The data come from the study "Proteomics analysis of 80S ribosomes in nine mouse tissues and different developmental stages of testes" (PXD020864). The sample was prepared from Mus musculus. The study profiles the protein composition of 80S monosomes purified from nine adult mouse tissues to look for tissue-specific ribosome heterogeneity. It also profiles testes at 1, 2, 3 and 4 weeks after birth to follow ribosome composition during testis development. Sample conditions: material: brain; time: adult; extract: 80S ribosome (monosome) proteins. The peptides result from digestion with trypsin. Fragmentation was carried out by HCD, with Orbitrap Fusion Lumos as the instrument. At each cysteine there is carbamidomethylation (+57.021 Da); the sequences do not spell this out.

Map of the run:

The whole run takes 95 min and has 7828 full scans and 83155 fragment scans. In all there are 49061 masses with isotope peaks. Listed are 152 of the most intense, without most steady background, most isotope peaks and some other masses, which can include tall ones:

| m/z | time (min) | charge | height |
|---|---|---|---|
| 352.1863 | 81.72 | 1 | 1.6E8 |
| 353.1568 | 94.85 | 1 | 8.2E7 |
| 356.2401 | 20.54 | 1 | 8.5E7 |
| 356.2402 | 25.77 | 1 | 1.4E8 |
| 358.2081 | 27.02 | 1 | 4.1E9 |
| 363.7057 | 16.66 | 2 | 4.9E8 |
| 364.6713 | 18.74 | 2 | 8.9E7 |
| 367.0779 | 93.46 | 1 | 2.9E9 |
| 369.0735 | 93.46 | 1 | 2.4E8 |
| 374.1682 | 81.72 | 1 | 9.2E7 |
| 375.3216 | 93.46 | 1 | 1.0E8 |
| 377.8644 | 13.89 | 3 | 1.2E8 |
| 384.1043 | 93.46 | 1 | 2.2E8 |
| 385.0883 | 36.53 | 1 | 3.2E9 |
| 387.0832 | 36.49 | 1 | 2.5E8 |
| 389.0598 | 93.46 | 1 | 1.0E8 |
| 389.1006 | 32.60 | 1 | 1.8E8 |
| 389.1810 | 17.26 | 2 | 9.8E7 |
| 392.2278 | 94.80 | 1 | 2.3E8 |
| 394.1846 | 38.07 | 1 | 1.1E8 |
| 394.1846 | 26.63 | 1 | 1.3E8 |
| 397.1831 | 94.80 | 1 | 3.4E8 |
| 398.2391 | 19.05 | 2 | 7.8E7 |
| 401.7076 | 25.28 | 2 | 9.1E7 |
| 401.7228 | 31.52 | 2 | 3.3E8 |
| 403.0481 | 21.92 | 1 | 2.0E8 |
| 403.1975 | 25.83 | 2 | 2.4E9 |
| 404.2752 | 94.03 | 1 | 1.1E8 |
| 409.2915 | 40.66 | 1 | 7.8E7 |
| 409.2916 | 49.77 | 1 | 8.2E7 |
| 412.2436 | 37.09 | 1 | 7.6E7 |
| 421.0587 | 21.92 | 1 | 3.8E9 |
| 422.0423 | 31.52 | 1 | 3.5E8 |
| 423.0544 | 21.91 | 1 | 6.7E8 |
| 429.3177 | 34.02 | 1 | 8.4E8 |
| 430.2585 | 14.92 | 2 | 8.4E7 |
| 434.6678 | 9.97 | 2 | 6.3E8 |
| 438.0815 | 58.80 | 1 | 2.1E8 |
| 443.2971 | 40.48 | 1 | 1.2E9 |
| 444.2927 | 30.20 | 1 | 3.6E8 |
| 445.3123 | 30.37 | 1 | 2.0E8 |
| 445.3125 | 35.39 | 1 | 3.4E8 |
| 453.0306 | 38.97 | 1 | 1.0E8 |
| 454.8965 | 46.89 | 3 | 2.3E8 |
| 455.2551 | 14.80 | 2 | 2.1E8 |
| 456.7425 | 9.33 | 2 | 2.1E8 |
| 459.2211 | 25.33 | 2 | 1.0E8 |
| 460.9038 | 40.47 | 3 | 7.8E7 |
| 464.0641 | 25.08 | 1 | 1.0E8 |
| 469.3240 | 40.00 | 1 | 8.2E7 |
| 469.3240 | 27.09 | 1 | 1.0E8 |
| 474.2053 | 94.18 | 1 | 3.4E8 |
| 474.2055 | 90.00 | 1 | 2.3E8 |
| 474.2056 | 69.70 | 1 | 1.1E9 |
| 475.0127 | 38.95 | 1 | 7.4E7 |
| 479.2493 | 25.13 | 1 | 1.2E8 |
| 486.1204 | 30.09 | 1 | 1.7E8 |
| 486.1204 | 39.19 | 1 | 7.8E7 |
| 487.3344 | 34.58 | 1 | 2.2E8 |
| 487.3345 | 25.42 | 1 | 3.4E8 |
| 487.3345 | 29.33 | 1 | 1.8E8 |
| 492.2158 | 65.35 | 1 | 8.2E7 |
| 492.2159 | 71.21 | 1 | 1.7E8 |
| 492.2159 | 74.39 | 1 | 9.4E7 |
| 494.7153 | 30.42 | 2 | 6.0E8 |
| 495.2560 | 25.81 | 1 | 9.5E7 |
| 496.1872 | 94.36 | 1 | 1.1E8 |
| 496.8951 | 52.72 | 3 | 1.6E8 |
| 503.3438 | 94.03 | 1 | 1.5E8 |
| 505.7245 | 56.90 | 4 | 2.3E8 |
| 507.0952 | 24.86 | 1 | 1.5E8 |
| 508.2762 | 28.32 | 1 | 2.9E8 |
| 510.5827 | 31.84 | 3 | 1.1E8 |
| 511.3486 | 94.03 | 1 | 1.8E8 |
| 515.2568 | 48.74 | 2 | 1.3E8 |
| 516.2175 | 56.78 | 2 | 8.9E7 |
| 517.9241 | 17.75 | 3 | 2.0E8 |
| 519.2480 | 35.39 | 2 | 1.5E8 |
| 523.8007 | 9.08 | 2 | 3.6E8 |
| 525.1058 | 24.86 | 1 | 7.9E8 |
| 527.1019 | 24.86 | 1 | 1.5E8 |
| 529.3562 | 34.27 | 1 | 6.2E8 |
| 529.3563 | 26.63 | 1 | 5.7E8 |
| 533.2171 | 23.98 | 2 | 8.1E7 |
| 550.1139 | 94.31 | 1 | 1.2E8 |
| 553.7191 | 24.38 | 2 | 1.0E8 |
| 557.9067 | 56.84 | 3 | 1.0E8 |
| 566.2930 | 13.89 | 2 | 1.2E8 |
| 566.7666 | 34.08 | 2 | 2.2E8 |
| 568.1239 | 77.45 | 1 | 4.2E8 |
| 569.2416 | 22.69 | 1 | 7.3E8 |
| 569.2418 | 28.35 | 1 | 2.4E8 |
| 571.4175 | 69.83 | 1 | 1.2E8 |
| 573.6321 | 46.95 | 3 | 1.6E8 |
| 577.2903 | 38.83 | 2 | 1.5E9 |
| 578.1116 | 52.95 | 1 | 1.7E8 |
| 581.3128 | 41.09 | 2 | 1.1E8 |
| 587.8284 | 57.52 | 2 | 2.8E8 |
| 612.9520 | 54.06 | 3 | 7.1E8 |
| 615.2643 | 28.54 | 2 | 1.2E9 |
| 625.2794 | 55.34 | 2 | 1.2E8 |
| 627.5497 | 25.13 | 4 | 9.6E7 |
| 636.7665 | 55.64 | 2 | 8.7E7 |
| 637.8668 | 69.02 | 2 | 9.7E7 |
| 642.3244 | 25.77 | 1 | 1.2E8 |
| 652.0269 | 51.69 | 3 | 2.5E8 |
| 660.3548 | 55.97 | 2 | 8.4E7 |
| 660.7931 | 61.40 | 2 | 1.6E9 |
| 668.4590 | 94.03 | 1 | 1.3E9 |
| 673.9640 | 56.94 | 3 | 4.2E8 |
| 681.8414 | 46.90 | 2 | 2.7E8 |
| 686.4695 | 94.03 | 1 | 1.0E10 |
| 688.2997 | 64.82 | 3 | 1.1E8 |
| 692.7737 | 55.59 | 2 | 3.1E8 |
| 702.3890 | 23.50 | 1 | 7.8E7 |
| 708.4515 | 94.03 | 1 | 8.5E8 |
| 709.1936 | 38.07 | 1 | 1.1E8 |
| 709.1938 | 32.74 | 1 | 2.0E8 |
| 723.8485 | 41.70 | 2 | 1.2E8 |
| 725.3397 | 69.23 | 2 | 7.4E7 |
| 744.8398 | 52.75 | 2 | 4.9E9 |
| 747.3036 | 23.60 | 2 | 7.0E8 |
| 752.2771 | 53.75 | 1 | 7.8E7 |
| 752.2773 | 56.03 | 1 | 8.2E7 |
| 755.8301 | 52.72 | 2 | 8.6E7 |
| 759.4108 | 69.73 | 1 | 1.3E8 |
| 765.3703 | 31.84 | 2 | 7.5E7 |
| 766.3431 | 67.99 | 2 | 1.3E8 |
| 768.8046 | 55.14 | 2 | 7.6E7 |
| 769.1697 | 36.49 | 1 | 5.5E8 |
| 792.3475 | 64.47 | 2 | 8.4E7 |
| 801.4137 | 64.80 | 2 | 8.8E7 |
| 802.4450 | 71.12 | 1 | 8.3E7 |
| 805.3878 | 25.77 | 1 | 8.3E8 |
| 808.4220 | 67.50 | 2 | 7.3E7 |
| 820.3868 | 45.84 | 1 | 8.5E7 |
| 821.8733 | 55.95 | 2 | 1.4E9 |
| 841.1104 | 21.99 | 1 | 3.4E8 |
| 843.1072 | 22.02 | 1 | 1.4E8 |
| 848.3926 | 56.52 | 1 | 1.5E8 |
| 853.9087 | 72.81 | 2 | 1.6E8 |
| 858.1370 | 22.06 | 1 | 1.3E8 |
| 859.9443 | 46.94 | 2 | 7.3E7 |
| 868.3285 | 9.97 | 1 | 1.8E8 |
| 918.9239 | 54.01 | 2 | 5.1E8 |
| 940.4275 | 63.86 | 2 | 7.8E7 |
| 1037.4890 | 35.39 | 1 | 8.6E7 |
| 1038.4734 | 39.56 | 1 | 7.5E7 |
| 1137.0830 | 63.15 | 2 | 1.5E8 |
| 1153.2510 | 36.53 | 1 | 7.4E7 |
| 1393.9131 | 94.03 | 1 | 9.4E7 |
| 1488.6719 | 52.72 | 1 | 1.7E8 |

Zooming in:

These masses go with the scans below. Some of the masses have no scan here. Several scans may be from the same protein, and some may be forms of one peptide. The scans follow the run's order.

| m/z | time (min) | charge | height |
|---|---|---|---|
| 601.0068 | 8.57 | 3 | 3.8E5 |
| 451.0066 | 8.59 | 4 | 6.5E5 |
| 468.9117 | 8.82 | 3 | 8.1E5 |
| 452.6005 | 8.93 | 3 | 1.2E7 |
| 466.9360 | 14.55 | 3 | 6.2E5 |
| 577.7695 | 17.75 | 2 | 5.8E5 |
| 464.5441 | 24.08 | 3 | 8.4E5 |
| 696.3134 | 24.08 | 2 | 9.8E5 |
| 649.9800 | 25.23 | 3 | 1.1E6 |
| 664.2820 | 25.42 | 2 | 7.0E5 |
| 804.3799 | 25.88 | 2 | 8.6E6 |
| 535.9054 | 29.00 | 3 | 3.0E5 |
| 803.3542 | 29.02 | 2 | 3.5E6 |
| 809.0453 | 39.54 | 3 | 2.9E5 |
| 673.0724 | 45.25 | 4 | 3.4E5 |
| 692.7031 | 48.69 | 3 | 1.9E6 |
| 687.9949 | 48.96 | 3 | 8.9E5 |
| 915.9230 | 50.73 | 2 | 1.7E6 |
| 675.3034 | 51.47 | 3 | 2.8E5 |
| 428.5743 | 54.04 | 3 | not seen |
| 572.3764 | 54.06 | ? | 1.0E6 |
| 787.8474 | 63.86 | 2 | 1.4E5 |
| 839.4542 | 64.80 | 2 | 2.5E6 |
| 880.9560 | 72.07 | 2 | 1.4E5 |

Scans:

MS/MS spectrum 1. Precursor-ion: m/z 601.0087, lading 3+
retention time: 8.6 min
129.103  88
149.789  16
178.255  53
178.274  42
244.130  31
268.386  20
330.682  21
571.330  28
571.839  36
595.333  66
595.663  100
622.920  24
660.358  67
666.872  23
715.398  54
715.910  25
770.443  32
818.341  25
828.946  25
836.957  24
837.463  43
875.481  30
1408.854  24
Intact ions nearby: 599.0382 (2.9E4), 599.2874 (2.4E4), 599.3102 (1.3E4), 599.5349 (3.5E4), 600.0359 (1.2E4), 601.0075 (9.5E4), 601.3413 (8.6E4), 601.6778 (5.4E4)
Proposed peptide: KDKPVKTESKPSVTEK - 90%
Fragment matches: 660.358 [y6]; 330.682 [y6++]; 875.481 [y8]; 666.872 [y12++]; 715.398 [y13++]; 836.957 [y15++]; 244.130 [b2]; 571.330 [b10++]; 129.103 [y1-H2O]; 770.443 [y7-H2O]; 595.333 [parent-NH3+++]; 595.663 [parent-NH3+++ iso1]; 837.463 [y15++ iso1]

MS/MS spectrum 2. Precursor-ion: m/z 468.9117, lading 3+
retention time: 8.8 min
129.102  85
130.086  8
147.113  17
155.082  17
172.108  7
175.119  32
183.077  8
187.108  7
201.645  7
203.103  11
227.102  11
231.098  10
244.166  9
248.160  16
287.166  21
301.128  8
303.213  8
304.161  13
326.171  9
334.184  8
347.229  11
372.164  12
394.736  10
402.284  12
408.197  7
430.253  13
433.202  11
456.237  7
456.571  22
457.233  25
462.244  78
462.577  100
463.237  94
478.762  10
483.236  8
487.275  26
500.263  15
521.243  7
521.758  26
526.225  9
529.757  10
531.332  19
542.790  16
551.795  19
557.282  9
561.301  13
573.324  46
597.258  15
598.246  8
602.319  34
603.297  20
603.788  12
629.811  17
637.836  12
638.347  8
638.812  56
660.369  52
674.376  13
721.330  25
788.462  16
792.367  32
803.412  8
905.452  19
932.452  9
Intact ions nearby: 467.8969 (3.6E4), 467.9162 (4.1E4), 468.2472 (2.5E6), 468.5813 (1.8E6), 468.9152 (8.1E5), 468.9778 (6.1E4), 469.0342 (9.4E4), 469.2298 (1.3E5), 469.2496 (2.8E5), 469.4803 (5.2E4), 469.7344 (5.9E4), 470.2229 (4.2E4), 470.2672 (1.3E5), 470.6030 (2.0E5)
Proposed peptide: KESKEETPEVTK - 99%
Fragment matches: 147.113 [y1]; 248.160 [y2]; 347.229 [y3]; 573.324 [y5]; 287.166 [y5++]; 674.376 [y6]; 803.412 [y7]; 932.452 [y8]; 638.812 [y11++]; 602.319 [b5]; 529.757 [b9++]; 629.811 [b11++]; 129.102 [y1-H2O]; 130.086 [y1-NH3]; 408.197 [b7-NH3++]; 521.243 [b9-NH3++]; 463.237 [parent-NH3+++]; 326.171 [int(PEV)]

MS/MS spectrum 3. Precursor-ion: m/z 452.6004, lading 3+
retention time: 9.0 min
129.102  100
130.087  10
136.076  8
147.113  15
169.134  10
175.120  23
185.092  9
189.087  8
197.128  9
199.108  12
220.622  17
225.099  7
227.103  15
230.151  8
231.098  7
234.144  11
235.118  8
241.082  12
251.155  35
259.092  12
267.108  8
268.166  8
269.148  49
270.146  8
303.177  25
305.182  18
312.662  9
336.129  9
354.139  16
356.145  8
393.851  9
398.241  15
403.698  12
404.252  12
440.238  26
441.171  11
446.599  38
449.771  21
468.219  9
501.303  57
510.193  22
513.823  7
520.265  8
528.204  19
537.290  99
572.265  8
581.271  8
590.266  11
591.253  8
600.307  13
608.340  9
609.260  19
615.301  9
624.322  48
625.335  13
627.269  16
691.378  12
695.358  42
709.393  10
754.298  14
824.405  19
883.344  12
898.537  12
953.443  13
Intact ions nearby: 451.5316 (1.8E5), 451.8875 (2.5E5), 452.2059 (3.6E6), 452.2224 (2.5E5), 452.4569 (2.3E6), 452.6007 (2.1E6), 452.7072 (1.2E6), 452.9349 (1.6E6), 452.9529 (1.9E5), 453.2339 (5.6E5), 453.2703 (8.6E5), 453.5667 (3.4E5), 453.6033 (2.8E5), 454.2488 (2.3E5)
Proposed peptide: ESLKPATKPVASK - 99%
Fragment matches: 147.113 [y1]; 234.144 [y2]; 305.182 [y3]; 404.252 [y4]; 501.303 [y5]; 251.155 [y5++]; 898.537 [y9]; 449.771 [y9++]; 513.823 [y10++]; 129.102 [y1-H2O]; 130.087 [y1-NH3]; 608.340 [b6-H2O]; 709.393 [b7-H2O]; 189.087 [a2]; 446.599 [parent-H2O+++]; 268.166 [int(PVA)]; 270.146 [int(PAT)]; 398.241 [int(KPAT)]
Likely co-fragmented peptide: VSEHSSPEEEASPHQR/4 at m/z 452.21, with 175.120 [y1]; 303.177 [y2]; 440.238 [y3]; 537.290 [y4]; 624.322 [y5]; 627.269 [b6]; 695.358 [y6]; 824.405 [y7]; 953.443 [y8]

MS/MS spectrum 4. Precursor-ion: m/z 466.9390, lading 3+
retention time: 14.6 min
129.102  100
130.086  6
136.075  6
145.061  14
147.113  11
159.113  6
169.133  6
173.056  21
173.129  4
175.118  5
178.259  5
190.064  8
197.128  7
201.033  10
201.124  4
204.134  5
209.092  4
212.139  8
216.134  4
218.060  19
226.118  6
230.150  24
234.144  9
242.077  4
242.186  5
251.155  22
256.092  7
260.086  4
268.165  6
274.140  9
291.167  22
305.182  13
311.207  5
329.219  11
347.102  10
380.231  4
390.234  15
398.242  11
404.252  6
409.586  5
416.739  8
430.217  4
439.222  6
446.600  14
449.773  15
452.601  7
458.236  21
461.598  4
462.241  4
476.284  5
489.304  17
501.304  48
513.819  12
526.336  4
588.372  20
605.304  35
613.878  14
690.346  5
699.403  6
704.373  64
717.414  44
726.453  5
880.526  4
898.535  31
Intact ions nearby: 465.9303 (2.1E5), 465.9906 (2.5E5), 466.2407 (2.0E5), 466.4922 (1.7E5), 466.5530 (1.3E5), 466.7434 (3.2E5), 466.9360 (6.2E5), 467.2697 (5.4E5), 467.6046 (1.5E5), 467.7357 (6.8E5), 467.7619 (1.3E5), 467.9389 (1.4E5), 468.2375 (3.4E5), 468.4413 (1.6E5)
Relative to scan 3, this peptide measures about 43.02 Da heavier. The peaks in common include scan 3's y2, y3, y4, y5, y5++, y9, y9++ and y10++.
Proposed peptide: [Carbamyl]-ESLKPATKPVASK - 85% / other - 15%
Fragment matches: 147.113 [y1]; 234.144 [y2]; 305.182 [y3]; 404.252 [y4]; 501.304 [y5]; 251.155 [y5++]; 898.535 [y9]; 449.773 [y9++]; 513.819 [y10++]; 613.878 [y12++]; 409.586 [y12+++]; 173.056 [b1]; 260.086 [b2]; 129.102 [y1-H2O]; 130.086 [y1-NH3]; 216.134 [y2-H2O]; 880.526 [y9-H2O]; 242.077 [b2-H2O]; 145.061 [a1]; 268.165 [int(PVA)]; 311.207 [int(SLK-H2O)]; 329.219 [int(SLK)]; 398.242 [int(KPAT)]

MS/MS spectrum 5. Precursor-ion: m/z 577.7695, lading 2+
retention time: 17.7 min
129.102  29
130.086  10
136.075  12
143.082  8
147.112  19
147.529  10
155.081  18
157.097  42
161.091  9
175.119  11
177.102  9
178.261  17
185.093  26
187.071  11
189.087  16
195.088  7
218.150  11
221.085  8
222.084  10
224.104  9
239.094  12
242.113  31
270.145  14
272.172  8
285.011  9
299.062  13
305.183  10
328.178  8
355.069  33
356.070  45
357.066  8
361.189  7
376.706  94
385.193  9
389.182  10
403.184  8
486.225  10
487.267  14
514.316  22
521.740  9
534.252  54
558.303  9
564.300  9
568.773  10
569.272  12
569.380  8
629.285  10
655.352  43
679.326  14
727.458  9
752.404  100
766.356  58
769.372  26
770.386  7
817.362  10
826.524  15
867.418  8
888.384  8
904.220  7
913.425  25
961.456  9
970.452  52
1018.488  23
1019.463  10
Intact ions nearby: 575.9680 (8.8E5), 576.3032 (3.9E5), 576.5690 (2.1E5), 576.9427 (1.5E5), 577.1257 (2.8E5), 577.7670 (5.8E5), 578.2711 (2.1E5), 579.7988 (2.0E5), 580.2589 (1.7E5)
Proposed peptide: SPGFSDSTSAAK - 99%
Fragment matches: 147.112 [y1]; 218.150 [y2]; 564.300 [y6]; 679.326 [y7]; 766.356 [y8]; 913.425 [y9]; 970.452 [y10]; 534.252 [y11++]; 185.093 [b2]; 242.113 [b3]; 389.182 [b4]; 129.102 [y1-H2O]; 130.086 [y1-NH3]; 224.104 [b3-H2O]; 157.097 [a2]; 361.189 [a4]

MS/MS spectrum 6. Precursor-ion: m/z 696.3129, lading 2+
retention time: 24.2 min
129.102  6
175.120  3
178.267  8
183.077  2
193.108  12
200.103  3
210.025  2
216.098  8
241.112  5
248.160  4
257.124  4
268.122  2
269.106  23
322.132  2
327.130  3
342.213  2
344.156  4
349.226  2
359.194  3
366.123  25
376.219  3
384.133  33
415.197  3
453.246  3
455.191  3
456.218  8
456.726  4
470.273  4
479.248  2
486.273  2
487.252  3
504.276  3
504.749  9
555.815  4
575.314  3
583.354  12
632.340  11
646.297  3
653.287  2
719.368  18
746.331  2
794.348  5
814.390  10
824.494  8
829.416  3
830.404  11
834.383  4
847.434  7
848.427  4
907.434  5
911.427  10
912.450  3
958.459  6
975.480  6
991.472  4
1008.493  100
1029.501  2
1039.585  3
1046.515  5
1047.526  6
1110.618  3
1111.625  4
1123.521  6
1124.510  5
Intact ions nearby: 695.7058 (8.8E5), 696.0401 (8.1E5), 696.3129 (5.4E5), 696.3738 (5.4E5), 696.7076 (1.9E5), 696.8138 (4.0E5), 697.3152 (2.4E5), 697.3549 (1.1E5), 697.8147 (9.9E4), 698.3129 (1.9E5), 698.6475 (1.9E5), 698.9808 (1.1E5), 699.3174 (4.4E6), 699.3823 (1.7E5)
Proposed peptide: HMDPPPAPMQDR - 99%
Fragment matches: 175.120 [y1]; 646.297 [y5]; 814.390 [y7]; 1008.493 [y9]; 504.749 [y9++]; 1123.521 [y10]; 269.106 [b2]; 384.133 [b3]; 746.331 [b7]; 991.472 [y9-NH3]; 366.123 [b3-H2O]; 241.112 [a2]
Likely co-fragmented peptide: KAAAQLLQSQAQQSGAQQTK/3 at m/z 695.71, with 248.160 [y2]; 342.213 [b4]; 376.219 [y3]; 470.273 [b5]; 504.276 [y4]; 575.314 [y5]; 583.354 [b6]; 632.340 [y6]; 719.368 [y7]; 824.494 [b8]; 975.480 [y9]; 1039.585 [b10]

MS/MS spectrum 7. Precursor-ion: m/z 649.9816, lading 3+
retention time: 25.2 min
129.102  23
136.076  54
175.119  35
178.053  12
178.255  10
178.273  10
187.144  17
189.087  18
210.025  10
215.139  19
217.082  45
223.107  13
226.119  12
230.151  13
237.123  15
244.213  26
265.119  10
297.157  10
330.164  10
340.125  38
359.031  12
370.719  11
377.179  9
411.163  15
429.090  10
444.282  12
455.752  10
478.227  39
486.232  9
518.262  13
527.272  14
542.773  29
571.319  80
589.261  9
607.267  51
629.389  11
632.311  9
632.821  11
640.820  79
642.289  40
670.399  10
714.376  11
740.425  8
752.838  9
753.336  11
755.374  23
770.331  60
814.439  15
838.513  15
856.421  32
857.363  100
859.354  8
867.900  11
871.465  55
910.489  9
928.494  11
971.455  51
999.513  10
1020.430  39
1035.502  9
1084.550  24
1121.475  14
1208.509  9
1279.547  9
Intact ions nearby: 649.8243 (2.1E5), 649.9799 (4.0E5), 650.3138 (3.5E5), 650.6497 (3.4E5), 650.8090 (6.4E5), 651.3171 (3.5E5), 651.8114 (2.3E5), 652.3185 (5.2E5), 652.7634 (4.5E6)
Proposed peptide: ITKTPQASTYSYETSDR - 99%
Fragment matches: 175.119 [y1]; 377.179 [y3]; 478.227 [y4]; 607.267 [y5]; 770.331 [y6]; 857.363 [y7]; 1020.430 [y8]; 1121.475 [y9]; 1208.509 [y10]; 1279.547 [y11]; 752.838 [y13++]; 215.139 [b2]; 444.282 [b4]; 740.425 [b7]; 370.719 [b7++]; 589.261 [y5-H2O]; 910.489 [b9-H2O]; 455.752 [b9-H2O++]; 187.144 [a2]; 297.157 [int(PQA)]; 136.076 [imm. Y]; 753.336 [y13++ iso1]

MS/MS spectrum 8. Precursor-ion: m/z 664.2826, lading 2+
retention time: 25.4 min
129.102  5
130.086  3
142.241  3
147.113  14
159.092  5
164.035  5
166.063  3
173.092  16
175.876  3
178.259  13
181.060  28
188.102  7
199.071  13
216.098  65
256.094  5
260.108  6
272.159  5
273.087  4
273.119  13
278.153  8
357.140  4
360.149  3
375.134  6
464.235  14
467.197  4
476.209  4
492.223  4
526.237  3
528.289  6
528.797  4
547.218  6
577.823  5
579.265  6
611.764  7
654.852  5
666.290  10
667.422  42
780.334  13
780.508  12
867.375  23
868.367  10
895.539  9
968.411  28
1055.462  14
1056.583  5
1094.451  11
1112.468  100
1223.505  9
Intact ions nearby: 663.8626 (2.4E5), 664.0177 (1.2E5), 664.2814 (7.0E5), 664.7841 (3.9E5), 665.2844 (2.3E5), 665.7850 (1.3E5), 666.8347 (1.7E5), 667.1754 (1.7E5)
Proposed peptide: SQGSTSNSDWMK - 99%
Fragment matches: 147.113 [y1]; 278.153 [y2]; 464.235 [y3]; 579.265 [y4]; 666.290 [y5]; 780.334 [y6]; 867.375 [y7]; 968.411 [y8]; 1112.468 [y10]; 216.098 [b2]; 273.119 [b3]; 360.149 [b4]; 129.102 [y1-H2O]; 130.086 [y1-NH3]; 1094.451 [y10-H2O]; 1223.505 [y11-NH3]; 611.764 [y11-H2O++]; 199.071 [b2-NH3]; 256.094 [b3-NH3]; 188.102 [a2]; 159.092 [imm. W]
Likely co-fragmented peptide: TAVCDIPPRGLK/2 at m/z 663.86, with 173.092 [b2]; 272.159 [b3]; 547.218 [b5]; 667.422 [y6]; 780.508 [y7]; 895.539 [y8]

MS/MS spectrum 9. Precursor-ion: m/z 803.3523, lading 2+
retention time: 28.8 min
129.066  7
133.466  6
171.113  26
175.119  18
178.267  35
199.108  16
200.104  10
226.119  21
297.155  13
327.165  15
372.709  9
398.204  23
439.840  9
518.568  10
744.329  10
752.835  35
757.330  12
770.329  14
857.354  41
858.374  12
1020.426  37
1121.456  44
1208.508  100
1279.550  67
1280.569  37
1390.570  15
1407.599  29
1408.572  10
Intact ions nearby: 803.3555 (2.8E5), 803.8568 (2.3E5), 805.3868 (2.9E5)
Against scan 7, this peptide measures about 342.23 Da lighter. Shared peaks include scan 7's y1, y6, y7, y8, y9, y10, y11 and y13++.
Proposed peptide: TPQASTYSYETSDR - 99%
Fragment matches: 175.119 [y1]; 770.329 [y6]; 857.354 [y7]; 1020.426 [y8]; 1121.456 [y9]; 1208.508 [y10]; 1279.550 [y11]; 1407.599 [y12]; 752.835 [y13++]; 199.108 [b2]; 327.165 [b3]; 398.204 [b4]; 1390.570 [y12-NH3]; 744.329 [y13-NH3++]; 171.113 [a2]; 200.104 [int(QA)]; 226.119 [int(PQ)]; 297.155 [int(PQA)]

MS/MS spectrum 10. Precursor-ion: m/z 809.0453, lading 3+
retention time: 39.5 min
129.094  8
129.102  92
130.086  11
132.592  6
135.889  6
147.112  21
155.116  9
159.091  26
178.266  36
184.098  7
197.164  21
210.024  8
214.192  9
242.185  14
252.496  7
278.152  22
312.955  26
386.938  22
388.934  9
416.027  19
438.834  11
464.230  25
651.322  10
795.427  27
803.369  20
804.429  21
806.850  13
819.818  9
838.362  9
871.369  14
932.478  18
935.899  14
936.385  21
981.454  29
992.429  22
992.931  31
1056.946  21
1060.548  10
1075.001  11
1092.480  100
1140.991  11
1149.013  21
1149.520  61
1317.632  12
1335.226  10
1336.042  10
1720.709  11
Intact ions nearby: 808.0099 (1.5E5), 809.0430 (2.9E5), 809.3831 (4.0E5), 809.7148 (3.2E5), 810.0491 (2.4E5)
Relative to scan 8, the neutral mass is about 1097.56 Da heavier. The peaks in common include that scan's y1, y2 and y3.
Proposed peptide: KIAELEEERSQGSTSNSDWMK - 99%
Fragment matches: 147.112 [y1]; 278.152 [y2]; 464.230 [y3]; 806.850 [y14++]; 871.369 [y15++]; 935.899 [y16++]; 992.429 [y17++]; 1056.946 [y18++]; 1092.480 [y19++]; 1149.013 [y20++]; 242.185 [b2]; 981.454 [b18++]; 129.102 [y1-H2O]; 130.086 [y1-NH3]; 795.427 [b7-H2O]; 214.192 [a2]; 803.369 [parent-NH3+++]; 159.091 [imm. W]; 992.931 [y17++ iso1]

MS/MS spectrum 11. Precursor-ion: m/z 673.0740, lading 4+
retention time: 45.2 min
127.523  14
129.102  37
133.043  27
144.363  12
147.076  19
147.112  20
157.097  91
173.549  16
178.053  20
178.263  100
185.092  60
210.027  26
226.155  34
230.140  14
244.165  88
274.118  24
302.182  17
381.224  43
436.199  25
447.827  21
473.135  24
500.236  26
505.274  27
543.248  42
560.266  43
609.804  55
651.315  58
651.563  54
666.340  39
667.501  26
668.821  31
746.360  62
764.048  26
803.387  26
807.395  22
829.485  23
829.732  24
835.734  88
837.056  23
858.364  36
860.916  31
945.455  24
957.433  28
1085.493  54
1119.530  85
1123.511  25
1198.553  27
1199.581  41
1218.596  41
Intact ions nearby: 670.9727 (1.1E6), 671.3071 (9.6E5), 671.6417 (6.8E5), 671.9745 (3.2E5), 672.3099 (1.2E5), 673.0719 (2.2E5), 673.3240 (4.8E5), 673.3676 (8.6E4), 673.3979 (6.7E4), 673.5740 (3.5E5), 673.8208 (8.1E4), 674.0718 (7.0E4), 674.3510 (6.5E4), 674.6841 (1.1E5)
Proposed peptide: SPSEARQDVDLCLVSSCEFKHPK - 99%
Fragment matches: 147.112 [y1]; 244.165 [y2]; 381.224 [y3]; 945.455 [y7]; 1119.530 [y9]; 560.266 [y9++]; 1218.596 [y10]; 609.804 [y10++]; 666.340 [y11++]; 746.360 [y12++]; 835.734 [y21+++]; 651.315 [y22++++]; 185.092 [b2]; 436.199 [b8++]; 1085.493 [b10]; 543.248 [b10++]; 1198.553 [b11]; 129.102 [y1-H2O]; 226.155 [y2-H2O]; 157.097 [a2]; 668.821 [parent-NH3++++]; 133.043 [imm. C(cam)]; 651.563 [y22++++ iso1]

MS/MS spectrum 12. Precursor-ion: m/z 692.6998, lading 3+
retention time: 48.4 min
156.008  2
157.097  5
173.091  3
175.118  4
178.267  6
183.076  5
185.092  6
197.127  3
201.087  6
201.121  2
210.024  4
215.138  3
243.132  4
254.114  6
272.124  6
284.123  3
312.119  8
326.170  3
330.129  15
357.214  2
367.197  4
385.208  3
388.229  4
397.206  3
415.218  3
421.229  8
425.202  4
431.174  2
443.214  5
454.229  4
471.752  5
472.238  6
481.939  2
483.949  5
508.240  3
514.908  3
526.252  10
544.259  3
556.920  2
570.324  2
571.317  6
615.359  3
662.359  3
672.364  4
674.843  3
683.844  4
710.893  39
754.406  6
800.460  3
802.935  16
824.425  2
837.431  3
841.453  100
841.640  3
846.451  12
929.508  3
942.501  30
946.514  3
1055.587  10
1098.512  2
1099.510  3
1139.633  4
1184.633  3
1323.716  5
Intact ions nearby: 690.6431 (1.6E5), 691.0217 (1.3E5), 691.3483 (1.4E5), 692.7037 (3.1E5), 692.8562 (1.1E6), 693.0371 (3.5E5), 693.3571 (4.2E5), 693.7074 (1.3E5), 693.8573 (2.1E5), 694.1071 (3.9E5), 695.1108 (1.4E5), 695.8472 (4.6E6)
Proposed peptide: SPSLSPSPPSPIEKTPLGER - 99%
Fragment matches: 175.118 [y1]; 571.317 [y5]; 672.364 [y6]; 800.460 [y7]; 929.508 [y8]; 1139.633 [y10]; 570.324 [y10++]; 1323.716 [y12]; 662.359 [y12++]; 710.893 [y13++]; 754.406 [y14++]; 802.935 [y15++]; 846.451 [y16++]; 946.514 [y18++]; 185.092 [b2]; 272.124 [b3]; 385.208 [b4]; 472.238 [b5]; 837.431 [y16-H2O++]; 254.114 [b3-H2O]; 367.197 [b4-H2O]; 454.229 [b5-H2O]; 942.501 [b19-H2O++]; 157.097 [a2]; 357.214 [a4]; 201.121 [int(SL)]; 215.138 [int(IE-CO)]; 243.132 [int(IE)]; 397.206 [int(PLGE)]
Likely co-fragmented peptide: EAELTPENIAAAR/2 at m/z 692.86, with 201.087 [b2]; 330.129 [b3]; 388.229 [y4]; 443.214 [b4]; 544.259 [b5]; 615.359 [y6]; 841.453 [y8]; 1055.587 [y10]

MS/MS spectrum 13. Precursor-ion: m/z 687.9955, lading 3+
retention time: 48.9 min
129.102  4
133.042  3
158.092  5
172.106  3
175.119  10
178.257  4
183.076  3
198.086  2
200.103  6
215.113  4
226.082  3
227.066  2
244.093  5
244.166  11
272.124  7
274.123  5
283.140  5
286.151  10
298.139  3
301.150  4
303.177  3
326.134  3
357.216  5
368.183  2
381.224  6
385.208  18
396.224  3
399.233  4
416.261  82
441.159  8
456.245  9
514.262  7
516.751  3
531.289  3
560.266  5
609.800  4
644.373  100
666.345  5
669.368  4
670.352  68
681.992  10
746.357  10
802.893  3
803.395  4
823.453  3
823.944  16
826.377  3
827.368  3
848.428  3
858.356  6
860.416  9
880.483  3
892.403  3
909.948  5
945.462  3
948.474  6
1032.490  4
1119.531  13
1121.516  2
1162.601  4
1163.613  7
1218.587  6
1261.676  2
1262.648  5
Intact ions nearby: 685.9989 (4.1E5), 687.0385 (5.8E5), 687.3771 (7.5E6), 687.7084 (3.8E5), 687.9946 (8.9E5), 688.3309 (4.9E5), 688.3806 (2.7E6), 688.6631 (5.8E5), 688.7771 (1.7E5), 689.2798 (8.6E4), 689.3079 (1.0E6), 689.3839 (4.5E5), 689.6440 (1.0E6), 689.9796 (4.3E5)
Relative to scan 11, this peptide measures about 627.30 Da lighter. Shared peaks include that scan's y3, y7, y9, y9++, y10, y10++, y11++ and y12++.
Proposed peptide: QDVDLCLVSSCEFKHPK - 99%
Fragment matches: 244.166 [y2]; 381.224 [y3]; 945.462 [y7]; 1032.490 [y8]; 516.751 [y8++]; 1119.531 [y9]; 560.266 [y9++]; 1218.587 [y10]; 609.800 [y10++]; 666.345 [y11++]; 746.357 [y12++]; 802.893 [y13++]; 860.416 [y14++]; 909.948 [y15++]; 244.093 [b2]; 129.102 [y1-H2O]; 226.082 [b2-H2O]; 227.066 [b2-NH3]; 326.134 [b3-NH3]; 441.159 [b4-NH3]; 826.377 [b7-H2O]; 827.368 [b7-NH3]; 681.992 [parent-H2O+++]; 133.042 [imm. C(cam)]; 803.395 [y13++ iso1]

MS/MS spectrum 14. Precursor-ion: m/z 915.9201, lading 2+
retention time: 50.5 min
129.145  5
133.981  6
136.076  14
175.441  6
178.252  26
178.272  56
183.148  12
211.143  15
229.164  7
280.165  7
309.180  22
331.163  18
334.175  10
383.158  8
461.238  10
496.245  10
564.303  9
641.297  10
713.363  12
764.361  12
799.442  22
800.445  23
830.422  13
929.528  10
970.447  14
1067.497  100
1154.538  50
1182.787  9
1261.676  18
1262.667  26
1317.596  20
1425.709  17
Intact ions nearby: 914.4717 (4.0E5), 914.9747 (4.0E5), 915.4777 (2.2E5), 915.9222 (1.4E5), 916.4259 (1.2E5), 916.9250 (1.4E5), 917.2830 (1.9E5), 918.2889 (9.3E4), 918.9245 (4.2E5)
Proposed peptide: ESSPLYSPGFSDSTSAAK - 90%
Fragment matches: 564.303 [y6]; 970.447 [y10]; 1067.497 [y11]; 1154.538 [y12]; 1317.596 [y13]; 764.361 [b7]; 383.158 [b4-H2O]; 496.245 [b5-H2O]; 331.163 [int(TSAA)]; 461.238 [int(SPLY)]; 136.076 [imm. Y]

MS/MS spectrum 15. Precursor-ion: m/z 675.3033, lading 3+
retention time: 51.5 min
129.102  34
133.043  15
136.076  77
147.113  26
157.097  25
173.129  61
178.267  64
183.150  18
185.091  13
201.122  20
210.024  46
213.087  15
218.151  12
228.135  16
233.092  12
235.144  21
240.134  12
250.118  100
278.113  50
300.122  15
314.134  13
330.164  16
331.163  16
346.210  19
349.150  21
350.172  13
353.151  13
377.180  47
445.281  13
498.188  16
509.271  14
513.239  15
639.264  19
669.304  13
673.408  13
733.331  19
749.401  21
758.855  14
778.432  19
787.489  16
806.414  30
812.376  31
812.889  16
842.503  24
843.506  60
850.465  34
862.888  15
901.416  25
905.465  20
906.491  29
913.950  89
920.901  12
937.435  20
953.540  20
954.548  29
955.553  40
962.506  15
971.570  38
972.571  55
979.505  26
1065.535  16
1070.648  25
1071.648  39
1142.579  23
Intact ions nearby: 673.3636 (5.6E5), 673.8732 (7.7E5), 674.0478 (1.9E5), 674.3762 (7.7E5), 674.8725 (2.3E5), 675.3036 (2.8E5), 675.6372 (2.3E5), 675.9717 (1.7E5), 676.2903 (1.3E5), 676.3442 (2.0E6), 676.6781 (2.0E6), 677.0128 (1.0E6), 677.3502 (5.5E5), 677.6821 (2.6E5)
Proposed peptide: SPDTSAYCYETMEKITK - 99%
Fragment matches: 147.113 [y1]; 850.465 [y7]; 979.505 [y8]; 1142.579 [y9]; 733.331 [y11++]; 812.376 [y13++]; 862.888 [y14++]; 185.091 [b2]; 300.122 [b3]; 129.102 [y1-H2O]; 157.097 [a2]; 669.304 [parent-H2O+++]; 133.043 [imm. C(cam)]; 136.076 [imm. Y]

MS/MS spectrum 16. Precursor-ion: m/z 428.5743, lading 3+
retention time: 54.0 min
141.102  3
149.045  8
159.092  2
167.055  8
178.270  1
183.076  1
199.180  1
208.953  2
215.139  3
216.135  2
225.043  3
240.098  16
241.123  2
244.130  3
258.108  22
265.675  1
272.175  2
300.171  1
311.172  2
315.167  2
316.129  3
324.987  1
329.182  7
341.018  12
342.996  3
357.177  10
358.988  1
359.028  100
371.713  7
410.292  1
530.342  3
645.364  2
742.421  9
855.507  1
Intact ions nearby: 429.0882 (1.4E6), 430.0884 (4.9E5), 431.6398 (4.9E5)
Proposed peptide: IWEIPDGGLKR - 90%
Fragment matches: 530.342 [y5]; 265.675 [y5++]; 645.364 [y6]; 742.421 [y7]; 371.713 [y7++]; 855.507 [y8]; 300.171 [b2]; 272.175 [a2]; 159.092 [imm. W]

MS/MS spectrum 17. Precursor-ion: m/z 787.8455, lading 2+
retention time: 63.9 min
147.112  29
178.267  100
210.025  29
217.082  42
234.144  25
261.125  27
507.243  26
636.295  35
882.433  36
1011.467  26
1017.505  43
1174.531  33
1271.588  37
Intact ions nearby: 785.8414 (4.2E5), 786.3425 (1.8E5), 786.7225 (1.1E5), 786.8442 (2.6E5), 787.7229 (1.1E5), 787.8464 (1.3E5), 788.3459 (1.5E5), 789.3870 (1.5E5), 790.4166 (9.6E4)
Proposed peptide: SESPYEDFLSADSK - 99%
Fragment matches: 147.112 [y1]; 234.144 [y2]; 507.243 [y5]; 882.433 [y8]; 1011.467 [y9]; 1174.531 [y10]; 1271.588 [y11]; 636.295 [y11++]; 217.082 [b2]; 261.125 [int(PY)]

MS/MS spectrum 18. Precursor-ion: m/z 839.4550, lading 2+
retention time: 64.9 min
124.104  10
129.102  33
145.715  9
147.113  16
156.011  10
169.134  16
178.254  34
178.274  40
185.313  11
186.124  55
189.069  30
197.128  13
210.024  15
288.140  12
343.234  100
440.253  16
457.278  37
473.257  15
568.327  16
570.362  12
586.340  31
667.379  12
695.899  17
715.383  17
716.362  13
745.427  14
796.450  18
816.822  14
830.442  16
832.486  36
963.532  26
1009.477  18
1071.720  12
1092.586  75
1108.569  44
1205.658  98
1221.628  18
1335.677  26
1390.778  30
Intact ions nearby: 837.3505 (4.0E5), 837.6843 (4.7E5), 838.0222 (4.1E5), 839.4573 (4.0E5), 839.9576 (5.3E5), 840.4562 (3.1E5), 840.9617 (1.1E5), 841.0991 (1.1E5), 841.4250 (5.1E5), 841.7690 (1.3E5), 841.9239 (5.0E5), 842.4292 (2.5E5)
Proposed peptide: MGVGKLEMYVLNPVK - 99%
Fragment matches: 147.113 [y1]; 343.234 [y3]; 457.278 [y4]; 570.362 [y5]; 832.486 [y7]; 963.532 [y8]; 1092.586 [y9]; 1205.658 [y10]; 667.379 [y11++]; 1390.778 [y12]; 695.899 [y12++]; 745.427 [y13++]; 189.069 [b2]; 288.140 [b3]; 473.257 [b5]; 586.340 [b6]; 715.383 [b7]; 1009.477 [b9]; 1108.569 [b10]; 1221.628 [b11]; 1335.677 [b12]; 129.102 [y1-H2O]; 440.253 [y4-NH3]; 568.327 [b6-H2O]; 830.442 [parent-H2O++]; 169.134 [int(PV-CO)]; 186.124 [int(GK)]; 197.128 [int(PV)]

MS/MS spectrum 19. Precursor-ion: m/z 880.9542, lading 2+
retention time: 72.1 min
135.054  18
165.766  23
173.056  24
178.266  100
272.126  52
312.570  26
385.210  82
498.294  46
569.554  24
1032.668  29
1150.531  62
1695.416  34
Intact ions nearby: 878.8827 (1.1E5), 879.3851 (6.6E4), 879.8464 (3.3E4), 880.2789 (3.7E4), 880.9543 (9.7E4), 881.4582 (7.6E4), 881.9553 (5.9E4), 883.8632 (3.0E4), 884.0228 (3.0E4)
Proposed peptide: [Carbamyl]-EVLLLMSACKQPSNK - 40% / other - 60%
Fragment matches: 1150.531 [y10]; 173.056 [b1]; 272.126 [b2]; 385.210 [b3]; 498.294 [b4]

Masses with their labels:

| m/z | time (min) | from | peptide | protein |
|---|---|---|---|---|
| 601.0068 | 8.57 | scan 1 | KDKPVKTESKPSVTEK | Map1b |
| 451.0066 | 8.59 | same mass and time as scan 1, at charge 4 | KDKPVKTESKPSVTEK | Map1b |
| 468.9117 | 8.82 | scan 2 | KESKEETPEVTK | Map1b |
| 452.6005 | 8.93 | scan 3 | ESLKPATKPVASK | Map1b |
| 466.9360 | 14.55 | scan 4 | [Carbamyl]-ESLKPATKPVASK | Map1b |
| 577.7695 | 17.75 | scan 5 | SPGFSDSTSAAK | Map1b |
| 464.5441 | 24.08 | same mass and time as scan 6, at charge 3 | HMDPPPAPMQDR | Map1b |
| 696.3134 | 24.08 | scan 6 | HMDPPPAPMQDR | Map1b |
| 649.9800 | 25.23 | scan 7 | ITKTPQASTYSYETSDR | Map1b |
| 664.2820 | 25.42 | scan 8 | SQGSTSNSDWMK | Map1b |
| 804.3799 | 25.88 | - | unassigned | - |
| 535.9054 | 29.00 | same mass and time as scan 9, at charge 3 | TPQASTYSYETSDR | Map1b |
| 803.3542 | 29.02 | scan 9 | TPQASTYSYETSDR | Map1b |
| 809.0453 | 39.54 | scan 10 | KIAELEEERSQGSTSNSDWMK | Map1b |
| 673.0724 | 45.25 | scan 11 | SPSEARQDVDLCLVSSCEFKHPK | Map1b |
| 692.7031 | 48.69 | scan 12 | SPSLSPSPPSPIEKTPLGER | Map1b |
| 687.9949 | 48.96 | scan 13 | QDVDLCLVSSCEFKHPK | Map1b |
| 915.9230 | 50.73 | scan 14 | ESSPLYSPGFSDSTSAAK | Map1b |
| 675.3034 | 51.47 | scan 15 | SPDTSAYCYETMEKITK | Map1b |
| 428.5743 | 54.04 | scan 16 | IWEIPDGGLKR | Coro2b |
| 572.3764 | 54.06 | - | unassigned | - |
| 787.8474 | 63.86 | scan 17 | SESPYEDFLSADSK | Map1b |
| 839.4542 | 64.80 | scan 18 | MGVGKLEMYVLNPVK | Map1b |
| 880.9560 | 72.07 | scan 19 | [Carbamyl]-EVLLLMSACKQPSNK (only a guess) | Synpr, if the peptide is right |

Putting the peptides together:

- Scans 1, 2, 3, 4, 5, 6, 7, 8, 9, 10, 11, 12, 13, 14, 15, 17 and 18: 16 peptides of Microtubule-associated protein 1B (Map1b, P14873). These scans cover residues 327-347, 415-429, 543-555, 559-570, 590-605, 1251-1270, 1401-1414, 1787-1804, 2030-2060, 2068-2090 and 2193-2204 of its 2464 residues.